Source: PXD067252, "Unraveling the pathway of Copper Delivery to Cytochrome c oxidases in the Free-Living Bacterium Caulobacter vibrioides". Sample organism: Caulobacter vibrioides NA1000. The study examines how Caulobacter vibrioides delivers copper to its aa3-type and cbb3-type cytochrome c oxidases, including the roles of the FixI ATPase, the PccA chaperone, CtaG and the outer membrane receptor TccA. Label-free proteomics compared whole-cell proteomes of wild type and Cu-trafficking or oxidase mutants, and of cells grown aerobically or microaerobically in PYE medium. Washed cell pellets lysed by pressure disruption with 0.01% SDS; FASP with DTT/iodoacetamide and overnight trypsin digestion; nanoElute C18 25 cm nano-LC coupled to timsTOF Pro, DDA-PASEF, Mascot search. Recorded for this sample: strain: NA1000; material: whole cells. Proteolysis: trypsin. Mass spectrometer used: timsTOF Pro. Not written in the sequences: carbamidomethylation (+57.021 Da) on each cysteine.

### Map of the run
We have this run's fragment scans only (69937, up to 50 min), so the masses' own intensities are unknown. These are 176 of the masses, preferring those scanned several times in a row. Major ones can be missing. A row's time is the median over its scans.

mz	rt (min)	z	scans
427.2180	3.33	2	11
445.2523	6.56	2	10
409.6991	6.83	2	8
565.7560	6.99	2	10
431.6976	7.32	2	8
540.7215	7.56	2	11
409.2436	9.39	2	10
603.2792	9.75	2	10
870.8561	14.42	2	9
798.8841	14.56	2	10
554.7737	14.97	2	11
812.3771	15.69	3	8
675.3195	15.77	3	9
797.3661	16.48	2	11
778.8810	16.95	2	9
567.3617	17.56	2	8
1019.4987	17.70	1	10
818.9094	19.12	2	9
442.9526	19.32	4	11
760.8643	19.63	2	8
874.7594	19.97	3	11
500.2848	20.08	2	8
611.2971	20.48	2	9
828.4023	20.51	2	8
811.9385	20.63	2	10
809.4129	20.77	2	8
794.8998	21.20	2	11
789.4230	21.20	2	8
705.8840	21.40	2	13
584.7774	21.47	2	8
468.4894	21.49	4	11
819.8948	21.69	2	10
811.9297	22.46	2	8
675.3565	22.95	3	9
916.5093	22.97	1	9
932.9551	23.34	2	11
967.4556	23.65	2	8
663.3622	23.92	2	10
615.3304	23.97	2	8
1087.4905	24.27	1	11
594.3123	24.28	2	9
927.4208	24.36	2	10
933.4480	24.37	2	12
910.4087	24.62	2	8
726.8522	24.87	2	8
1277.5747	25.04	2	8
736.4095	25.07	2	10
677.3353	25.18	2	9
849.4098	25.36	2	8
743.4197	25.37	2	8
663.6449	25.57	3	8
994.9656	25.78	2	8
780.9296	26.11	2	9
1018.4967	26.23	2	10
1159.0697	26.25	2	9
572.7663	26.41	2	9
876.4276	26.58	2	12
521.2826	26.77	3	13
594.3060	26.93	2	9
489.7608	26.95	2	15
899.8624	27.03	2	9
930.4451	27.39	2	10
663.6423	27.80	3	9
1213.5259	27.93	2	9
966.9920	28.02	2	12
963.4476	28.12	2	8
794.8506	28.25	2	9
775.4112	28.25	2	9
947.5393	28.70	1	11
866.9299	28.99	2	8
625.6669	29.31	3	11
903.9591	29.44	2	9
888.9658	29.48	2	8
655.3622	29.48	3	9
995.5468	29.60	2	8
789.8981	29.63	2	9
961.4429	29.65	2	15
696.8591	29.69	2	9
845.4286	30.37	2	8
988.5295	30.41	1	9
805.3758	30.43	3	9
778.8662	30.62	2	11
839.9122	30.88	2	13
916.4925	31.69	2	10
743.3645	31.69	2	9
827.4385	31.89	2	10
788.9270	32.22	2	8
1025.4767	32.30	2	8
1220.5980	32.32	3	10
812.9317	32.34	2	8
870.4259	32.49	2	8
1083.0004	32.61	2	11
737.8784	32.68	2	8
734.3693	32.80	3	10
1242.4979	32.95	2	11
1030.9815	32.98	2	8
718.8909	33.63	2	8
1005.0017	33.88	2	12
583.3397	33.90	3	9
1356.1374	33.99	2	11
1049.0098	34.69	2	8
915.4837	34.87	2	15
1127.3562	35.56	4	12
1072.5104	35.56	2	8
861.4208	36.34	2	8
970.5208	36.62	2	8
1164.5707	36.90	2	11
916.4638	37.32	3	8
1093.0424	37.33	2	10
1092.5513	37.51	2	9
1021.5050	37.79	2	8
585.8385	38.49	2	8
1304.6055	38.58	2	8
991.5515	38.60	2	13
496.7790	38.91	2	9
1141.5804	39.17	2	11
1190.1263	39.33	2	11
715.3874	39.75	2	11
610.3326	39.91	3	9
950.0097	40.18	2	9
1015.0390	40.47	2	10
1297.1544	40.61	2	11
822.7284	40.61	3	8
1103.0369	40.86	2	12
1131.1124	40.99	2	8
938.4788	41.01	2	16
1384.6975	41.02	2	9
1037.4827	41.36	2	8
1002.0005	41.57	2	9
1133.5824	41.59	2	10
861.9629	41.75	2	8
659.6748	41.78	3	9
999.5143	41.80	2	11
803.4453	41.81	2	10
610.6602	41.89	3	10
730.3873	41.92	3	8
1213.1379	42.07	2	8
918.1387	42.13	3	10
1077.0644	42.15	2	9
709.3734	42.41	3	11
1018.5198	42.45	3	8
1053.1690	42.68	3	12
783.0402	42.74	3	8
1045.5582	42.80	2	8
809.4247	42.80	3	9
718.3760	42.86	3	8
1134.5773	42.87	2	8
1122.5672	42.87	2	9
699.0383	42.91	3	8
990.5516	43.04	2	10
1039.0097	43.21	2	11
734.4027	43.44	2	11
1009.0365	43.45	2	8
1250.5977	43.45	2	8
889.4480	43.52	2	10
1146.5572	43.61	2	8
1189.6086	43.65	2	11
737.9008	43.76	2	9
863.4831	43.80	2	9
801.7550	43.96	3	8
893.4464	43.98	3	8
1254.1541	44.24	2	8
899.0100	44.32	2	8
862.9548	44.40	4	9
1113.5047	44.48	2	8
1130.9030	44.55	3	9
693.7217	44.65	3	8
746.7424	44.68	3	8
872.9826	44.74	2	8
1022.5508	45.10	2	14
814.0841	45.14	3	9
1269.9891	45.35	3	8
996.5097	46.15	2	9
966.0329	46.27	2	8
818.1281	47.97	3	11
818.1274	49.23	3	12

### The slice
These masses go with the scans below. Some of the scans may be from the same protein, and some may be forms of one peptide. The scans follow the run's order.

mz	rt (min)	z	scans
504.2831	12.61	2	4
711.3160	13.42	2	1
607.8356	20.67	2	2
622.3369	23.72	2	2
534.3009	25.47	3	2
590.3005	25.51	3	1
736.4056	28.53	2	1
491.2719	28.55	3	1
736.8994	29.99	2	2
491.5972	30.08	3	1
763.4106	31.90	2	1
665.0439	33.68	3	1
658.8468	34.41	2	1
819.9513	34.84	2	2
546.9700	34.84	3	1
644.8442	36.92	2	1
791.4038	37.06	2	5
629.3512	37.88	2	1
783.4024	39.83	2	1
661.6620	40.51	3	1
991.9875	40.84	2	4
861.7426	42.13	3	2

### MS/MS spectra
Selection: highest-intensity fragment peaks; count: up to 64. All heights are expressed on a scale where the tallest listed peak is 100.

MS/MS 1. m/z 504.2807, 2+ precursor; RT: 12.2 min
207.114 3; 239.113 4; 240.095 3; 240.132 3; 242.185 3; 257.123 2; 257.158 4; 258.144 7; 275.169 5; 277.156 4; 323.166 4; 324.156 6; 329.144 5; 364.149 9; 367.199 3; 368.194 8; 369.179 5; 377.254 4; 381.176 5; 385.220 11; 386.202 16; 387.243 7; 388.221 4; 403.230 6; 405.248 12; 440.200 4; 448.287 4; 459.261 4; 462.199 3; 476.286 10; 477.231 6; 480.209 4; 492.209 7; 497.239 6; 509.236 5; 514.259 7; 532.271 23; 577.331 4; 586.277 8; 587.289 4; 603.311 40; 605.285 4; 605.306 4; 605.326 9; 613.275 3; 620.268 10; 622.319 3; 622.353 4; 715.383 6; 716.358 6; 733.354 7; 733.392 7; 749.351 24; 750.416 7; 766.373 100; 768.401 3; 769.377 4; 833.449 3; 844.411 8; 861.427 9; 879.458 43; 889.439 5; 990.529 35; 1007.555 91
Annotation:
242.185	b2
257.123	int. QQ
257.158	y2-H2O
258.144	y2-NH3
275.169	y2
277.156	int. LY
329.144	int. AEQ
364.149	int. YAE
367.199	b6 2+
377.254	a3
385.220	y3-H2O
386.202	y3-NH3
387.243	b3-H2O
388.221	b3-NH3
403.230	y3
405.248	b3
459.261	b4-NH3
476.286	b4
477.231	int. LYAE
492.209	int. YAEQ
514.259	y4-H2O
532.271	y4
577.331	a5
586.277	y5-NH3
603.311	y5
605.326	b5
715.383	b6-H2O
716.358	b6-NH3
733.392	b6
749.351	y6-NH3
766.373	y6
844.411	b7-NH3
879.458	y7
1007.555	p
Best candidate: KLYAEQQK
Estimated probability: 0.99

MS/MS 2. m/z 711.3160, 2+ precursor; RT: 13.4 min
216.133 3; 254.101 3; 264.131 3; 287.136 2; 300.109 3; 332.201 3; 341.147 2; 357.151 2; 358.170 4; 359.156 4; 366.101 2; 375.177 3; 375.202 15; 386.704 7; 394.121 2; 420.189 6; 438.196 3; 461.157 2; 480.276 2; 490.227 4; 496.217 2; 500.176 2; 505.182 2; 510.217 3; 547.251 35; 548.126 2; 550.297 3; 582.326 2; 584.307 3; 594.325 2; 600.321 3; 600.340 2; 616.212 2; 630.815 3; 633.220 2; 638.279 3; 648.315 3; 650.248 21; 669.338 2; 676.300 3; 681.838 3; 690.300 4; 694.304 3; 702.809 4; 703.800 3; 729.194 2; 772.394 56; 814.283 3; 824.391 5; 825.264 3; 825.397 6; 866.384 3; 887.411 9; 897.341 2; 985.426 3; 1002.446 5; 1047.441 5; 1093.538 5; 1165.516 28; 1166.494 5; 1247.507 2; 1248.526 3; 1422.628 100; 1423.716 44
Annotation:
287.136	y2-NH3
358.170	y3-NH3
375.202	y3
386.704	y7 2+
420.189	b4
438.196	b8 2+
490.227	y4
547.251	y5
633.220	b6-NH3
638.279	y11-H2O 2+
650.248	b6
702.809	p-NH3 2+
772.394	y7
887.411	y8
985.426	y9-NH3
1002.446	y9
1047.441	b10
1165.516	y10
1247.507	b12
Best candidate: AGQYDDPKGDAER
Estimated probability: 0.99

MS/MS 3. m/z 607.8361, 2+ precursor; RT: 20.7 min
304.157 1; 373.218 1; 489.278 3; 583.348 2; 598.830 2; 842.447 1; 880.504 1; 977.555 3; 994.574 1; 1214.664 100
Annotation:
373.218	y3
489.278	y9-NH3 2+
583.348	y5
598.830	p-H2O 2+
842.447	b8
880.504	y8-NH3
977.555	y9-NH3
994.574	y9
1214.664	p
Best candidate: GYPSARPIPTR
Estimated probability: 0.90

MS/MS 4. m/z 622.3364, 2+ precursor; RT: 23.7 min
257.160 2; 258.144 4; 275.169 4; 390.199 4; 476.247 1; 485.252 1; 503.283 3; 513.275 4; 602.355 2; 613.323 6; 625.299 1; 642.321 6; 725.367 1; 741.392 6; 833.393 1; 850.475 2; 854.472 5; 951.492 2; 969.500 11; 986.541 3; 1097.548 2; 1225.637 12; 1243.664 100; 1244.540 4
Annotation:
257.160	y2-H2O
258.144	y2-NH3
275.169	y2
390.199	y3
476.247	b8-H2O 2+
485.252	b8 2+
503.283	y4
513.275	b4
602.355	y5
613.323	p-H2O 2+
625.299	b5-NH3
642.321	b5
741.392	b6
854.472	b7
951.492	b8-H2O
969.500	b8
1097.548	b9
1243.664	p
Best candidate: QRLDEVIDQK
Estimated probability: 0.99

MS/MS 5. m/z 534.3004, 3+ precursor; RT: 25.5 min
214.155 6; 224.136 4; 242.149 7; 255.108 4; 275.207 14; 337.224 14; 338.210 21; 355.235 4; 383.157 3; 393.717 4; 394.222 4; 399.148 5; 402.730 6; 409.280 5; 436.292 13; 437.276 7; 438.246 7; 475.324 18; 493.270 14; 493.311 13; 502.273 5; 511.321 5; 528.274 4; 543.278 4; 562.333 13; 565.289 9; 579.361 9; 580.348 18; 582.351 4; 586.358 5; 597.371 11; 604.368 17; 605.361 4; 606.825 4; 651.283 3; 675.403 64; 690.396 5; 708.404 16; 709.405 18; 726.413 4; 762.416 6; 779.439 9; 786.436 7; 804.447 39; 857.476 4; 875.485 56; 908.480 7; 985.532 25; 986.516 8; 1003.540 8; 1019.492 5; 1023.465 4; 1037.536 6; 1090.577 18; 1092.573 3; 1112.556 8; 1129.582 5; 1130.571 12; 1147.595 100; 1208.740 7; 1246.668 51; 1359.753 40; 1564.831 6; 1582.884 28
Annotation:
214.155	a2
224.136	b2-H2O
242.149	b2
275.207	y2
337.224	b3-H2O
338.210	y6 2+
355.235	b3
393.717	y7-H2O 2+
402.730	y7 2+
436.292	b4-H2O
437.276	b4-NH3
438.246	y8 2+
475.324	y4
493.270	y9-H2O 2+
493.311	b5-H2O
502.273	y9 2+
511.321	b5
565.289	y11-H2O 2+
580.348	b6-H2O
586.358	y5-H2O
604.368	y5
675.403	y6
708.404	b7-H2O
726.413	b7
779.439	b8-H2O
786.436	y7-H2O
804.447	y7
857.476	y8-H2O
875.485	y8
908.480	b9-H2O
985.532	y9-H2O
986.516	y9-NH3
1003.540	y9
1090.577	y10
1129.582	y11-H2O
1130.571	y11-NH3
1147.595	y11
1246.668	y12
1359.753	y13
Best candidate: QILVGSQAEAESIKK
Estimated probability: 0.50
Runners-up: QIIVGSQAEAESIKK (prob. 0.50)
I/L variants: identical fragment masses.

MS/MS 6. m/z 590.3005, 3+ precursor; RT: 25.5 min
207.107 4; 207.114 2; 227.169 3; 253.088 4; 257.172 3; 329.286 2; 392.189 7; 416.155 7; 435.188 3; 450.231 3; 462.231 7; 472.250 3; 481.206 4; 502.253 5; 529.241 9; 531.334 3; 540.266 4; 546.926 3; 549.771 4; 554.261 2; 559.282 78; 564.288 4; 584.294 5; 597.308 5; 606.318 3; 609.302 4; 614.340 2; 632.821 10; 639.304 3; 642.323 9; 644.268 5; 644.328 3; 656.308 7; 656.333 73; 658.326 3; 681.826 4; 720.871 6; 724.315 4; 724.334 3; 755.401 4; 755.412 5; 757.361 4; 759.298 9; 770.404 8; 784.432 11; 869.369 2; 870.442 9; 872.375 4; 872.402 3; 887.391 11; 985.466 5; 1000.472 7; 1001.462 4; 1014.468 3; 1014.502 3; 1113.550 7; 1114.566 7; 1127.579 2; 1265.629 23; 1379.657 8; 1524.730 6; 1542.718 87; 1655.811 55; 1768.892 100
Annotation:
416.155	int. YDH
450.231	y8 2+
462.231	y4
481.206	int. DHLD
529.241	int. LYDH
559.282	y5
564.288	y10 2+
584.294	p-H2O 3+
632.821	y11 2+
639.304	y6-NH3
642.323	b5
656.333	y6
681.826	y12-NH3 2+
755.412	b6
784.432	y7
870.442	b7
985.466	b8
1014.502	y9
1113.550	b9
1127.579	y10
1379.657	y12
1524.730	y13-H2O
1542.718	y13
1655.811	y14
1768.892	p
Best candidate: ILYDHLDDKPPASER
Estimated probability: 0.99

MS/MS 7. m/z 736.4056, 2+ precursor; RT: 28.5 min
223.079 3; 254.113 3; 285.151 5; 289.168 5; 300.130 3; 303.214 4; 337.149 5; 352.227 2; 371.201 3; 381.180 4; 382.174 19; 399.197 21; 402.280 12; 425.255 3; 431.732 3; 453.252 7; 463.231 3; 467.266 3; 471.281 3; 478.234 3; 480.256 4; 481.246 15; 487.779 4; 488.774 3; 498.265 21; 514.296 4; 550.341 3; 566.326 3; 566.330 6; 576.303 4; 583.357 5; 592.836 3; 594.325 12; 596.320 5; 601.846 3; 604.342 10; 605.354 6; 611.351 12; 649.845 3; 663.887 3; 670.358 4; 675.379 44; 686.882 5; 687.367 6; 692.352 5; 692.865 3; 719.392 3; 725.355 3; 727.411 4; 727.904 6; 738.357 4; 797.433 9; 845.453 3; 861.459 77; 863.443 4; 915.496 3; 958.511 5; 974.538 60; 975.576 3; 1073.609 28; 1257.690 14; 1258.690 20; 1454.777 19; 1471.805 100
Annotation:
254.113	b3-NH3
300.130	int. NGQ
303.214	y2
371.201	a4
382.174	b4-NH3
399.197	b4
402.280	y3
480.256	b5-H2O
481.246	b5-NH3
487.779	y8 2+
498.265	b5
583.357	a6
594.325	b6-NH3
604.342	y5
611.351	b6
675.379	y6
686.882	y12 2+
727.411	p-H2O 2+
797.433	b7
861.459	y7
974.538	y8
1073.609	y9
1258.690	y11
1471.805	p
Best candidate: VNGQVIWASDVKR
Estimated probability: 0.99

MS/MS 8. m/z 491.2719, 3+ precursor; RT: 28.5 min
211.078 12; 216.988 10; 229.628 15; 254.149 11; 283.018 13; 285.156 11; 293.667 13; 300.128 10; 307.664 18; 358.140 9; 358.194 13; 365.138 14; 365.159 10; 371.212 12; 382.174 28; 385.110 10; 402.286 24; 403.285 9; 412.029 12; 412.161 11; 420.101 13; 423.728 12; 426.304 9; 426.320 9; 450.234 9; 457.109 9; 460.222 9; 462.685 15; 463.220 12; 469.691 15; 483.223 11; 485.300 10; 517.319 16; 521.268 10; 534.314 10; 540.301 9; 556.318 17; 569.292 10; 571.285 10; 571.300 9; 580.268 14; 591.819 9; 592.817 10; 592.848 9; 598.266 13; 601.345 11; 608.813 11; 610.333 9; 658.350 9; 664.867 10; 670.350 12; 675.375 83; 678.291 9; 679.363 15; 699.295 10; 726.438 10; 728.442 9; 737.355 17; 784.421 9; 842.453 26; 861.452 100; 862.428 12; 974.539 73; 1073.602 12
The same neutral mass as scan 7, in a different charge state and at about the same time. The peaks in common include that scan's y3, y6, y7, y8 and y9.
Annotation:
285.156	int. GQV
293.667	y5-H2O 2+
300.128	int. NGQ
382.174	b4-NH3
402.286	y3
517.319	y4
592.817	y10-NH3 2+
601.345	y10 2+
658.350	y6-NH3
675.375	y6
861.452	y7
974.539	y8
1073.602	y9
Best candidate: VNGQVIWASDVKR
Estimated probability: 0.99

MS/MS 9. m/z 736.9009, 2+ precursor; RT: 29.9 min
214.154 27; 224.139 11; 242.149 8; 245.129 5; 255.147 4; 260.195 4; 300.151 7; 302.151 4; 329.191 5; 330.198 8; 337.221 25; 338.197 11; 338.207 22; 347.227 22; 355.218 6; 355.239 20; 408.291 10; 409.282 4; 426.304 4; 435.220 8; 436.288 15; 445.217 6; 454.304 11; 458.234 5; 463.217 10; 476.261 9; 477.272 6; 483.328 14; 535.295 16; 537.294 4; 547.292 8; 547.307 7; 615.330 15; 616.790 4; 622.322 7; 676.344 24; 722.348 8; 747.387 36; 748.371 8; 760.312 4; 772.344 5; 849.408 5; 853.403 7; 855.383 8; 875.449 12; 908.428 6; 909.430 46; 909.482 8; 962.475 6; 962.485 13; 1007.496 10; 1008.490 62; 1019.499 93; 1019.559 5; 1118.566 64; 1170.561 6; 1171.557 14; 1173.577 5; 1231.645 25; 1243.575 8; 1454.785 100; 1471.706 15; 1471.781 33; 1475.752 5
Annotation:
214.154	a2
224.139	b2-H2O
242.149	b2
260.195	y2
330.198	y3-NH3
337.221	b3-H2O
338.207	b3-NH3
347.227	y3
355.239	b3
426.304	a4
436.288	b4-H2O
454.304	b4
547.307	y5
676.344	y6
747.387	y7
875.449	y8
909.482	b9-NH3
962.475	y9
1019.499	y10
1118.566	y11
1231.645	y12
Best candidate: QILVGSQAEAESIK
Estimated probability: 0.50
Runners-up: QIIVGSQAEAESIK (prob. 0.50)
I/L variants: identical fragment masses.

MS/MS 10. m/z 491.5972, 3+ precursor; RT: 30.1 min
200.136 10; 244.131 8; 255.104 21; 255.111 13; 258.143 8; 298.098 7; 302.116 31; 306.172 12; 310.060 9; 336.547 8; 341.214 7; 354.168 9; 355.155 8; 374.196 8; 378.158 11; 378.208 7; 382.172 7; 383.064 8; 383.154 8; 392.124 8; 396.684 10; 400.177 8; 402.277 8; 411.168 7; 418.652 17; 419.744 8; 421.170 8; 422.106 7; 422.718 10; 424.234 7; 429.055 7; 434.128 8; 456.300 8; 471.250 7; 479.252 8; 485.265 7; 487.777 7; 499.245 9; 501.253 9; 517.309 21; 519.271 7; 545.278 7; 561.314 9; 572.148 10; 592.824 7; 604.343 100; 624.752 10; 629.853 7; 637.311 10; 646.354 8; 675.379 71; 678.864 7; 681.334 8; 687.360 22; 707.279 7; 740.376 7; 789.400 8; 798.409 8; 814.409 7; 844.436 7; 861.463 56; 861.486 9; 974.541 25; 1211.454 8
Compared with scan 7, this peptide measures about 0.97 Da heavier. Recurring here: scan 7's y3, y5, y6, y7, y8 and y8 2+. Moved by the same mass, divided by the ion's charge: that scan's b4 to 400.177, b5 to 499.245, b7 to 798.409, y12 2+ to 687.360.
Annotation:
244.131	a3
382.172	b4-H2O
383.154	b4-NH3
400.177	b4
402.277	y3
422.718	y7-NH3 2+
479.252	y8-NH3 2+
487.777	y8 2+
499.245	b5
517.309	y4
592.824	y10-NH3 2+
604.343	y5
629.853	y11 2+
675.379	y6
687.360	y12 2+
798.409	b7
844.436	y7-NH3
861.463	y7
974.541	y8
Best candidate: VN(deam)GQVIWASDVKR
Estimated probability: 0.98

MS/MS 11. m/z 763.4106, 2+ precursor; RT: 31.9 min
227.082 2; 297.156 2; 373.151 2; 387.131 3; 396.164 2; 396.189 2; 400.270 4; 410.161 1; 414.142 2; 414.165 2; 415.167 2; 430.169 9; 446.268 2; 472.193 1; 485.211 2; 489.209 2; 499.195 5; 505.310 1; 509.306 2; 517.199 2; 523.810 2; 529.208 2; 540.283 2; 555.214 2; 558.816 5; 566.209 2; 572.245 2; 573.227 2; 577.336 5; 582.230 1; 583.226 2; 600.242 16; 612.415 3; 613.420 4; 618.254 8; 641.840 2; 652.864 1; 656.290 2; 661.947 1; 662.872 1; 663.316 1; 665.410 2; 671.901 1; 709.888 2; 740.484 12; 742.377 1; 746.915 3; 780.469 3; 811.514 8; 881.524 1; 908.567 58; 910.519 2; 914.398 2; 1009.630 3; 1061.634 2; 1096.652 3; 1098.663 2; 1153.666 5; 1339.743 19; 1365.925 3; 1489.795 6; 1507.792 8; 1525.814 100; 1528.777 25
Annotation:
297.156	int. PAGA
373.151	b3
400.270	y3
430.169	b4
446.268	y9-NH3 2+
489.209	a5
499.195	b5-H2O
505.310	y10 2+
509.306	int. PAGALV
517.199	b5
577.336	y12 2+
600.242	b6-H2O
612.415	y5
618.254	b6
641.840	b13 2+
740.484	y7
811.514	y8
908.567	y9
914.398	b10
1009.630	y10
1096.652	y11
1153.666	y12
1339.743	y13
1525.814	p
Best candidate: ADWGSTPAGALVRPK
Estimated probability: 0.99

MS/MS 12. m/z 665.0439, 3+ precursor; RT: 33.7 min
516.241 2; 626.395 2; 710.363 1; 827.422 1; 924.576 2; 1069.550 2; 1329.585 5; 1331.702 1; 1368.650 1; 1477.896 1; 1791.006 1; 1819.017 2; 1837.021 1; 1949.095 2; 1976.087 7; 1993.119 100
Annotation:
516.241	b4
626.395	y5
827.422	b7
924.576	y8
1069.550	b9
1477.896	y13
1791.006	a16
1819.017	b16
1837.021	y16
1993.119	p
Best candidate: RTEEPITLEAARPQIIR
Estimated probability: 0.90

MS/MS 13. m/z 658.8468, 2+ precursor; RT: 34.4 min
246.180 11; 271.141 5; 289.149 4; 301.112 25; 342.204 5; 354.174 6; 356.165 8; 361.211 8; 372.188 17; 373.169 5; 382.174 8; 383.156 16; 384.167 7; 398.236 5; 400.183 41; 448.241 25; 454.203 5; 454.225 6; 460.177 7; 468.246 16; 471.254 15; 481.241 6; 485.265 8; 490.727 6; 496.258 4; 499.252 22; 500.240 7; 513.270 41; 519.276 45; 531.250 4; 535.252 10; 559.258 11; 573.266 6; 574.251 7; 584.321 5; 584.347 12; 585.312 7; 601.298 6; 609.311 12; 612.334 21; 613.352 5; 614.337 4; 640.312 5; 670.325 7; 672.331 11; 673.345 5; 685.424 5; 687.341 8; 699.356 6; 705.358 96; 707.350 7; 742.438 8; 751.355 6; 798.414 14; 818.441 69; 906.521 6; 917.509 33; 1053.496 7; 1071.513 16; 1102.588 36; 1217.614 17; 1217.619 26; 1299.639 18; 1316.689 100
Against scan 10, this peptide measures about 156.09 Da lighter. Recurring here: that scan's b4, b5 and b7. Shifted by that mass: that scan's y3 to 246.180 (y2 here), y4 to 361.211 (y3 here), y6 to 519.276 (y5 here), y7 to 705.358 (y6 here), y8 to 818.441 (y7 here).
Annotation:
246.180	y2
301.112	int. N(deam)GQ
361.211	y3
372.188	a4
373.169	int. ASDV
382.174	b4-H2O
383.156	b4-NH3
398.236	int. GQVI
400.183	b4
448.241	y4
471.254	a5
481.241	b5-H2O
499.252	b5
519.276	y5
609.311	y11 2+
612.334	b6
687.341	y6-H2O
705.358	y6
798.414	b7
818.441	y7
917.509	y8
1053.496	b10-H2O
1071.513	b10
1102.588	y10
1217.614	y11
1316.689	p
Best candidate: VN(deam)GQVIWASDVK
Estimated probability: 0.99

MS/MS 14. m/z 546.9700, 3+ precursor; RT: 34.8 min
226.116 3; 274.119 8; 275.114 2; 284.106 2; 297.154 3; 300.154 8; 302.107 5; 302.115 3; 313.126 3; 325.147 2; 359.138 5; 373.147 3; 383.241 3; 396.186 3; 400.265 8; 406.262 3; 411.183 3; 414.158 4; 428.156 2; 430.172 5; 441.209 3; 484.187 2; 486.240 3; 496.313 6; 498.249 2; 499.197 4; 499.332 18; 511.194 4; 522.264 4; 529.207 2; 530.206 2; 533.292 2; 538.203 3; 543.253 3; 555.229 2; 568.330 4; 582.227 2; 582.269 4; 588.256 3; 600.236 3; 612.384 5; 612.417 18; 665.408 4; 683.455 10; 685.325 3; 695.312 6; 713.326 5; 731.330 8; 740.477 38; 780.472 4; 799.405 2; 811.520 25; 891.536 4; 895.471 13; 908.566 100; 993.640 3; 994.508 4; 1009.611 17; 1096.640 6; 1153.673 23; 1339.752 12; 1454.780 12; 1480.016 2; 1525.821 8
Relative to scan 11, the neutral mass is about 113.08 Da heavier. Recurring here: scan 11's y5, y7, y8, y9, y10, y11, y12 and y13. Shifted by that mass: scan 11's b3 to 486.240 (b4 here), b4 to 543.253 (b5 here), b6 to 731.330 (b7 here).
Annotation:
274.119	int. DW-CO
297.154	int. PAGA
300.154	b3
302.115	int. DW
373.147	int. ADW
383.241	y3-NH3
400.265	y3
406.262	y8 2+
430.172	int. ADWG
486.240	b4
496.313	y10-H2O 2+
499.332	y4
543.253	b5
568.330	y12-H2O 2+
612.417	y5
683.455	y6
713.326	b7-H2O
731.330	b7
740.477	y7
811.520	y8
891.536	y9-NH3
908.566	y9
1009.611	y10
1096.640	y11
1153.673	y12
1339.752	y13
1454.780	y14
1525.821	y15
Best candidate: LADWGSTPAGALVRPK
Estimated probability: 0.99

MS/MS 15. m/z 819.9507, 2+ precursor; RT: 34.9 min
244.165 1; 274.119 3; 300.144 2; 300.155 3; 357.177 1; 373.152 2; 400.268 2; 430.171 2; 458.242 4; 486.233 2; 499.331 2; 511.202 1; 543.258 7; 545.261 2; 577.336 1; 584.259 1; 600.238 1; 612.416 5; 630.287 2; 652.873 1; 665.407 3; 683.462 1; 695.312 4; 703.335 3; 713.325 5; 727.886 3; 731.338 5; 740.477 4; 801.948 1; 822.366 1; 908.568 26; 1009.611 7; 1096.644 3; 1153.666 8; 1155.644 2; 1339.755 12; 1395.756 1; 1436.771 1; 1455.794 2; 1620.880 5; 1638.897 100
The same neutral mass as scan 14, at another charge and at about the same time. Shared peaks include scan 14's y5, y6, y7, y9, y10, y11, y12 and y13.
Annotation:
244.165	y2
300.155	b3
357.177	int. STPA
373.152	int. ADW
400.268	y3
430.171	int. ADWG
458.242	a4
486.233	b4
499.331	y4
543.258	b5
577.336	y12 2+
612.416	y5
630.287	b6
683.462	y6
703.335	a7
713.325	b7-H2O
727.886	y14 2+
731.338	b7
740.477	y7
908.568	y9
1009.611	y10
1096.644	y11
1153.666	y12
1339.755	y13
1395.756	b14
1436.771	y14-H2O
1638.897	p
Best candidate: LADWGSTPAGALVRPK
Estimated probability: 0.99

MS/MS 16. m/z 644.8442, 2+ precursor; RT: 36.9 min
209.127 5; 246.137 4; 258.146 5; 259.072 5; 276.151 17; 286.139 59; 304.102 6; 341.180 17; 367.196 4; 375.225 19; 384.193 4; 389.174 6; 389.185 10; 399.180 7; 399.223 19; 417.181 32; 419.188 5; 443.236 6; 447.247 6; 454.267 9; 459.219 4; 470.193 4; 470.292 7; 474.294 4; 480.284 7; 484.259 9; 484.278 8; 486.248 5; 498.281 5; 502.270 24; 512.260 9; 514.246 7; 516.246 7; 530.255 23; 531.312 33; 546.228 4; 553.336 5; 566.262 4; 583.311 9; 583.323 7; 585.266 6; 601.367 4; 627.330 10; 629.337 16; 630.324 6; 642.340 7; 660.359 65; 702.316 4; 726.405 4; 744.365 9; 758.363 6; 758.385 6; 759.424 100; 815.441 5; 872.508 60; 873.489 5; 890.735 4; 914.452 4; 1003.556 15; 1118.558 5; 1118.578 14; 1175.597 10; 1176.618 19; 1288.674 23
Annotation:
258.146	a3
276.151	y2
286.139	b3
375.225	y3
389.185	a4
399.223	int. LVEG
417.181	b4
474.294	y4
502.270	y9 2+
512.260	b5-H2O
530.255	b5
531.312	y5
629.337	b6
642.340	y6-H2O
660.359	y6
758.385	b7
759.424	y7
872.508	y8
914.452	b9
1003.556	y9
1118.578	y10
1175.597	y11
1288.674	p
Best candidate: LGDMLVEGVVEK
Estimated probability: 0.99

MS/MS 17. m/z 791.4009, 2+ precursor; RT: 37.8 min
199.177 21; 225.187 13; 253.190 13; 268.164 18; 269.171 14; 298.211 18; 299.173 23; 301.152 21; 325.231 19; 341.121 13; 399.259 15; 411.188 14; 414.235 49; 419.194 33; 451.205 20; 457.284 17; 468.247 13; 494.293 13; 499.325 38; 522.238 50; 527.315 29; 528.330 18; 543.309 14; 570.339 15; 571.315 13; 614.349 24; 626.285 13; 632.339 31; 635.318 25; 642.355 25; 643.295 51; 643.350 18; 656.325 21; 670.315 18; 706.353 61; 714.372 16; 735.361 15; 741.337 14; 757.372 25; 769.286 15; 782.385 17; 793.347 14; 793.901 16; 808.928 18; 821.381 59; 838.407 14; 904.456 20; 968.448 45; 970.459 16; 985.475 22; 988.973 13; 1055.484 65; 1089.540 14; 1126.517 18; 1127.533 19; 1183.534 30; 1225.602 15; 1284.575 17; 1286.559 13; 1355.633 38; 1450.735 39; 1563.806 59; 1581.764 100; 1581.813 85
Annotation:
199.177	a2
298.211	b3
301.152	int. ATGA
399.259	b4
411.188	y7 2+
451.205	y3
499.325	a6
522.238	y4
527.315	b6
571.315	y5-CH4SO
614.349	b7
635.318	y5
642.355	y6-CH4SO
706.353	y6
782.385	p-H2O 2+
821.381	y7
968.448	y8
1055.484	y9
1126.517	y10
1183.534	y11
1284.575	y12
1355.633	y13
Best candidate: LLATGASFDALAM(ox)ER
Estimated probability: 0.99

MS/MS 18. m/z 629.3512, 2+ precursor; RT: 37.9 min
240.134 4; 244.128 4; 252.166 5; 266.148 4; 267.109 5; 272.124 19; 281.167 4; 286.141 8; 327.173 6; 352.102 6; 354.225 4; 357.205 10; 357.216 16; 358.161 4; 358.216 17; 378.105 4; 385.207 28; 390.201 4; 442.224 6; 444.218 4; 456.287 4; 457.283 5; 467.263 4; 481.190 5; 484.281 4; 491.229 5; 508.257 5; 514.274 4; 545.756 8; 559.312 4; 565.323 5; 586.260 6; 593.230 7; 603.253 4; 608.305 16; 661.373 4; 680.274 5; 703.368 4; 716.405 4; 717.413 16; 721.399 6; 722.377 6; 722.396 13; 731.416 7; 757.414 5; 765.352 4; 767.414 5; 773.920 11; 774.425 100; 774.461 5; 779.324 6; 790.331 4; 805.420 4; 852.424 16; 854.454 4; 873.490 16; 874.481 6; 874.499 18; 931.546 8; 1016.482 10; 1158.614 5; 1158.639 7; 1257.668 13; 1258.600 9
Annotation:
244.128	a3
272.124	b3
286.141	int. GDL
385.207	b4
484.281	b5
717.413	y6
757.414	y7-NH3
774.425	y7
873.490	y8
1158.639	y11
Best candidate: VGDLVGGTWVVR
Estimated probability: 0.90

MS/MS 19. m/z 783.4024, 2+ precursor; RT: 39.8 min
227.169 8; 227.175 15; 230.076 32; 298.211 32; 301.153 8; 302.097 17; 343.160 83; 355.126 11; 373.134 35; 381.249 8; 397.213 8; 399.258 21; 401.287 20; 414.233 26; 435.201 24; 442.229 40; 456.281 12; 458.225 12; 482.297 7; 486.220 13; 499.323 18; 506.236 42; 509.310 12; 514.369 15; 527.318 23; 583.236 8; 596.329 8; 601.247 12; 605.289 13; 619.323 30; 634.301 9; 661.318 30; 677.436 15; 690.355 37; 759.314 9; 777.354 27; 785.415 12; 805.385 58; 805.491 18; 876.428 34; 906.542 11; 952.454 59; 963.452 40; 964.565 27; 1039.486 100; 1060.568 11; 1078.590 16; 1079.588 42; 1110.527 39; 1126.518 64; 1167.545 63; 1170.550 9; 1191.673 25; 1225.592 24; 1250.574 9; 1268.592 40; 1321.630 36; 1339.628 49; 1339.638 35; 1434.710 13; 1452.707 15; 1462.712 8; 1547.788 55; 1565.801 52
Compared with scan 17, this peptide measures about 16.00 Da lighter. Recurring here: that scan's b3, b4 and b6. Shifted by that mass: scan 17's y3 to 435.201, y4 to 506.236, y5 to 619.323, y6 to 690.355, y7 to 805.385.
Annotation:
227.175	b2
298.211	b3
381.249	b4-H2O
399.258	b4
435.201	y3
456.281	b5
499.323	a6
506.236	y4
509.310	b6-H2O
527.318	b6
619.323	y5
661.318	y13-H2O 2+
690.355	y6
805.385	y7
952.454	y8
1039.486	y9
1060.568	b11
1110.527	y10
1167.545	y11
1250.574	y12-H2O
1268.592	y12
1321.630	y13-H2O
1339.628	y13
1434.710	y14-H2O
1452.707	y14
1565.801	p
Best candidate: LLATGASFDALAMER
Estimated probability: 0.99
Apparently also in the isolation window: DNLVYSVDEMVQR, charge 2, m/z 784.37; its peaks: b2 230.076, b3 343.160, b4 442.229, b5 605.289, y6 777.354, y7 876.428, y8 963.452, y9 1126.518, y10 1225.592

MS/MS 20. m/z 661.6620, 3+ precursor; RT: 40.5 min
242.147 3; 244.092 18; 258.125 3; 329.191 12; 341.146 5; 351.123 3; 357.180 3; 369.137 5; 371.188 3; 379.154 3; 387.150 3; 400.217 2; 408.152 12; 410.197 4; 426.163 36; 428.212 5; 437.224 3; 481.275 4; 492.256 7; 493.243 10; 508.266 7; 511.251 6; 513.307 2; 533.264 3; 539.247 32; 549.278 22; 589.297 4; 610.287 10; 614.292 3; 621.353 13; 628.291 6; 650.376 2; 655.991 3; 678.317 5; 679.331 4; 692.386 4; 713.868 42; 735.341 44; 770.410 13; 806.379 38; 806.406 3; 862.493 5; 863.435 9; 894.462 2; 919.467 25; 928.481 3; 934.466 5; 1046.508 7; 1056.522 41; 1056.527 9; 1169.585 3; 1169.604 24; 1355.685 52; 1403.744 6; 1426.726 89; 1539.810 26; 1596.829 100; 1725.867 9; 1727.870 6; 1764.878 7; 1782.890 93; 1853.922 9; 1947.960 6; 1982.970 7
Annotation:
244.092	int. GEG
258.125	int. AW
329.191	y3
369.137	b4-H2O
387.150	b4
426.163	b5-H2O
492.256	y4
508.266	int. AWLH
539.247	b6-H2O
549.278	y5
589.297	b11 2+
610.287	b7-H2O
628.291	b7
655.991	p-NH3 3+
678.317	y6
713.868	y13 2+
735.341	y7
770.410	y14 2+
806.379	y8
863.435	y16 2+
919.467	y9
1046.508	b10-H2O
1056.522	y10
1169.604	y11
1355.685	y12
1426.726	y13
1539.810	y14
1596.829	y15
1725.867	y16
1764.878	y17-H2O
1782.890	y17
1853.922	y18
1982.970	p
Best candidate: EAGEGLAWLHLAGEGYPGR
Estimated probability: 0.99

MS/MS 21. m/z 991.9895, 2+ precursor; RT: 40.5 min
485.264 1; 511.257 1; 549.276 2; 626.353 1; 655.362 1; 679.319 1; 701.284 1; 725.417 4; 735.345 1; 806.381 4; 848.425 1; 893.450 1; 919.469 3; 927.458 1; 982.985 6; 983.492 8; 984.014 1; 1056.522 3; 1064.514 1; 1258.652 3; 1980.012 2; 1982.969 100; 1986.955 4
The same neutral mass as scan 20, at another charge and at about the same time. The peaks in common include that scan's y5, y7, y8, y9 and y10.
Annotation:
549.276	y5
735.345	y7
806.381	y8
919.469	y9
927.458	b9
982.985	p-H2O 2+
983.492	p-NH3 2+
1056.522	y10
1064.514	b10
1982.969	p
Best candidate: EAGEGLAWLHLAGEGYPGR
Estimated probability: 0.90

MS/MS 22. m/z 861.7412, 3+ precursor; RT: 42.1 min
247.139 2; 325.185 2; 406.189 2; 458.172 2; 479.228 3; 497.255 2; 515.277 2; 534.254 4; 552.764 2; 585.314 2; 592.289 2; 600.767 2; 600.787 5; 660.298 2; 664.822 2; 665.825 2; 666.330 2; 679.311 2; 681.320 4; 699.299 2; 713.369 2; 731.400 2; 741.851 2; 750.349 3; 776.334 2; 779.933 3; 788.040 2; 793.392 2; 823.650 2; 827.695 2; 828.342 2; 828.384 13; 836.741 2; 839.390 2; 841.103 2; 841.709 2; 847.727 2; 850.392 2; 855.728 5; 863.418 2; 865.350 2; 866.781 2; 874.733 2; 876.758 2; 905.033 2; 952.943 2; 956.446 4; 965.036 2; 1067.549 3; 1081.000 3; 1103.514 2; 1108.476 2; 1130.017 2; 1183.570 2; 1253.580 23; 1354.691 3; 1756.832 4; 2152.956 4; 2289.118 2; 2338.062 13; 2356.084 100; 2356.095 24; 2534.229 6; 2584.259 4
Annotation:
325.185	b3
406.189	y4
534.254	y5
592.289	b11 2+
665.825	b12 2+
666.330	b12 2+ 13C
681.320	y6
828.384	y7
855.728	p-H2O 3+
1081.000	b19-NH3 2+
1130.017	y20 2+
1183.570	b11
1253.580	y11
2338.062	y21-H2O
2356.084	y21
Best candidate: NLPTGTIHADYFPDNVFFQSN(deam)GK
Estimated probability: 0.90

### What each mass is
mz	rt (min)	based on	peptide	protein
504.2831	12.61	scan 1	KLYAEQQK	Parvulin-like PPIase (A0A0H3CAX1)
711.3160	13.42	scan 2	AGQYDDPKGDAER	ccoS
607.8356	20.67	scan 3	GYPSARPIPTR	thrB
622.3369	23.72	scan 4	QRLDEVIDQK	Parvulin-like PPIase (A0A0H3CAX1)
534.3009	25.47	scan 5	QILVGSQAEAESIKK (I or L uncertain)	Parvulin-like PPIase (A0A0H3CAX1)
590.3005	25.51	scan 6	ILYDHLDDKPPASER	ccoS
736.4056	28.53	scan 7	VNGQVIWASDVKR	Parvulin-like PPIase (A0A0H3CAX1)
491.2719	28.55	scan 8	VNGQVIWASDVKR	Parvulin-like PPIase (A0A0H3CAX1)
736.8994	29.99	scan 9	QILVGSQAEAESIK (I or L uncertain)	Parvulin-like PPIase (A0A0H3CAX1)
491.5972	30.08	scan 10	VN(deam)GQVIWASDVKR	Parvulin-like PPIase (A0A0H3CAX1)
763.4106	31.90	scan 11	ADWGSTPAGALVRPK	thrB
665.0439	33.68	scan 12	RTEEPITLEAARPQIIR	Parvulin-like PPIase (A0A0H3CAX1)
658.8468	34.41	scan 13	VN(deam)GQVIWASDVK	Parvulin-like PPIase (A0A0H3CAX1)
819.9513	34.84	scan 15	LADWGSTPAGALVRPK	thrB
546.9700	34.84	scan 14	LADWGSTPAGALVRPK	thrB
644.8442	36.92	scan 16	LGDMLVEGVVEK	Parvulin-like PPIase (A0A0H3CAX1)
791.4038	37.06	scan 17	LLATGASFDALAM(ox)ER	Parvulin-like PPIase (A0A0H3CAX1)
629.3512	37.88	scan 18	VGDLVGGTWVVR	RDD family membrane protein (A0A0H3C5U9)
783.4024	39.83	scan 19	LLATGASFDALAMER	Parvulin-like PPIase (A0A0H3CAX1)
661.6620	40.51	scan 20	EAGEGLAWLHLAGEGYPGR	thrB
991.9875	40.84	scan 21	EAGEGLAWLHLAGEGYPGR	thrB
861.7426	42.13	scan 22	NLPTGTIHADYFPDNVFFQSN(deam)GK	thrB

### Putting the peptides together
- Scans 1, 4, 5, 7, 8, 9, 10, 12, 13, 16, 17 and 19: 9 peptides of Parvulin-like PPIase (CCNA_03163, A0A0H3CAX1). These scans cover residues 45-57, 80-89, 118-129, 138-145, 157-186 and 242-258 of its 323 residues.
- Scans 2 and 6: 2 peptides of Cytochrome cbb3 oxidase maturation protein ccoS (ccoS, A0A0H3C7F3). These scans cover residues 28-55 of its 55 residues.
- Scans 3, 11, 14, 15, 20, 21 and 22: 5 peptides of Homoserine kinase (thrB, B8H4W6). These scans cover residues 76-86, 120-138, 184-206 and 282-297 of its 317 residues.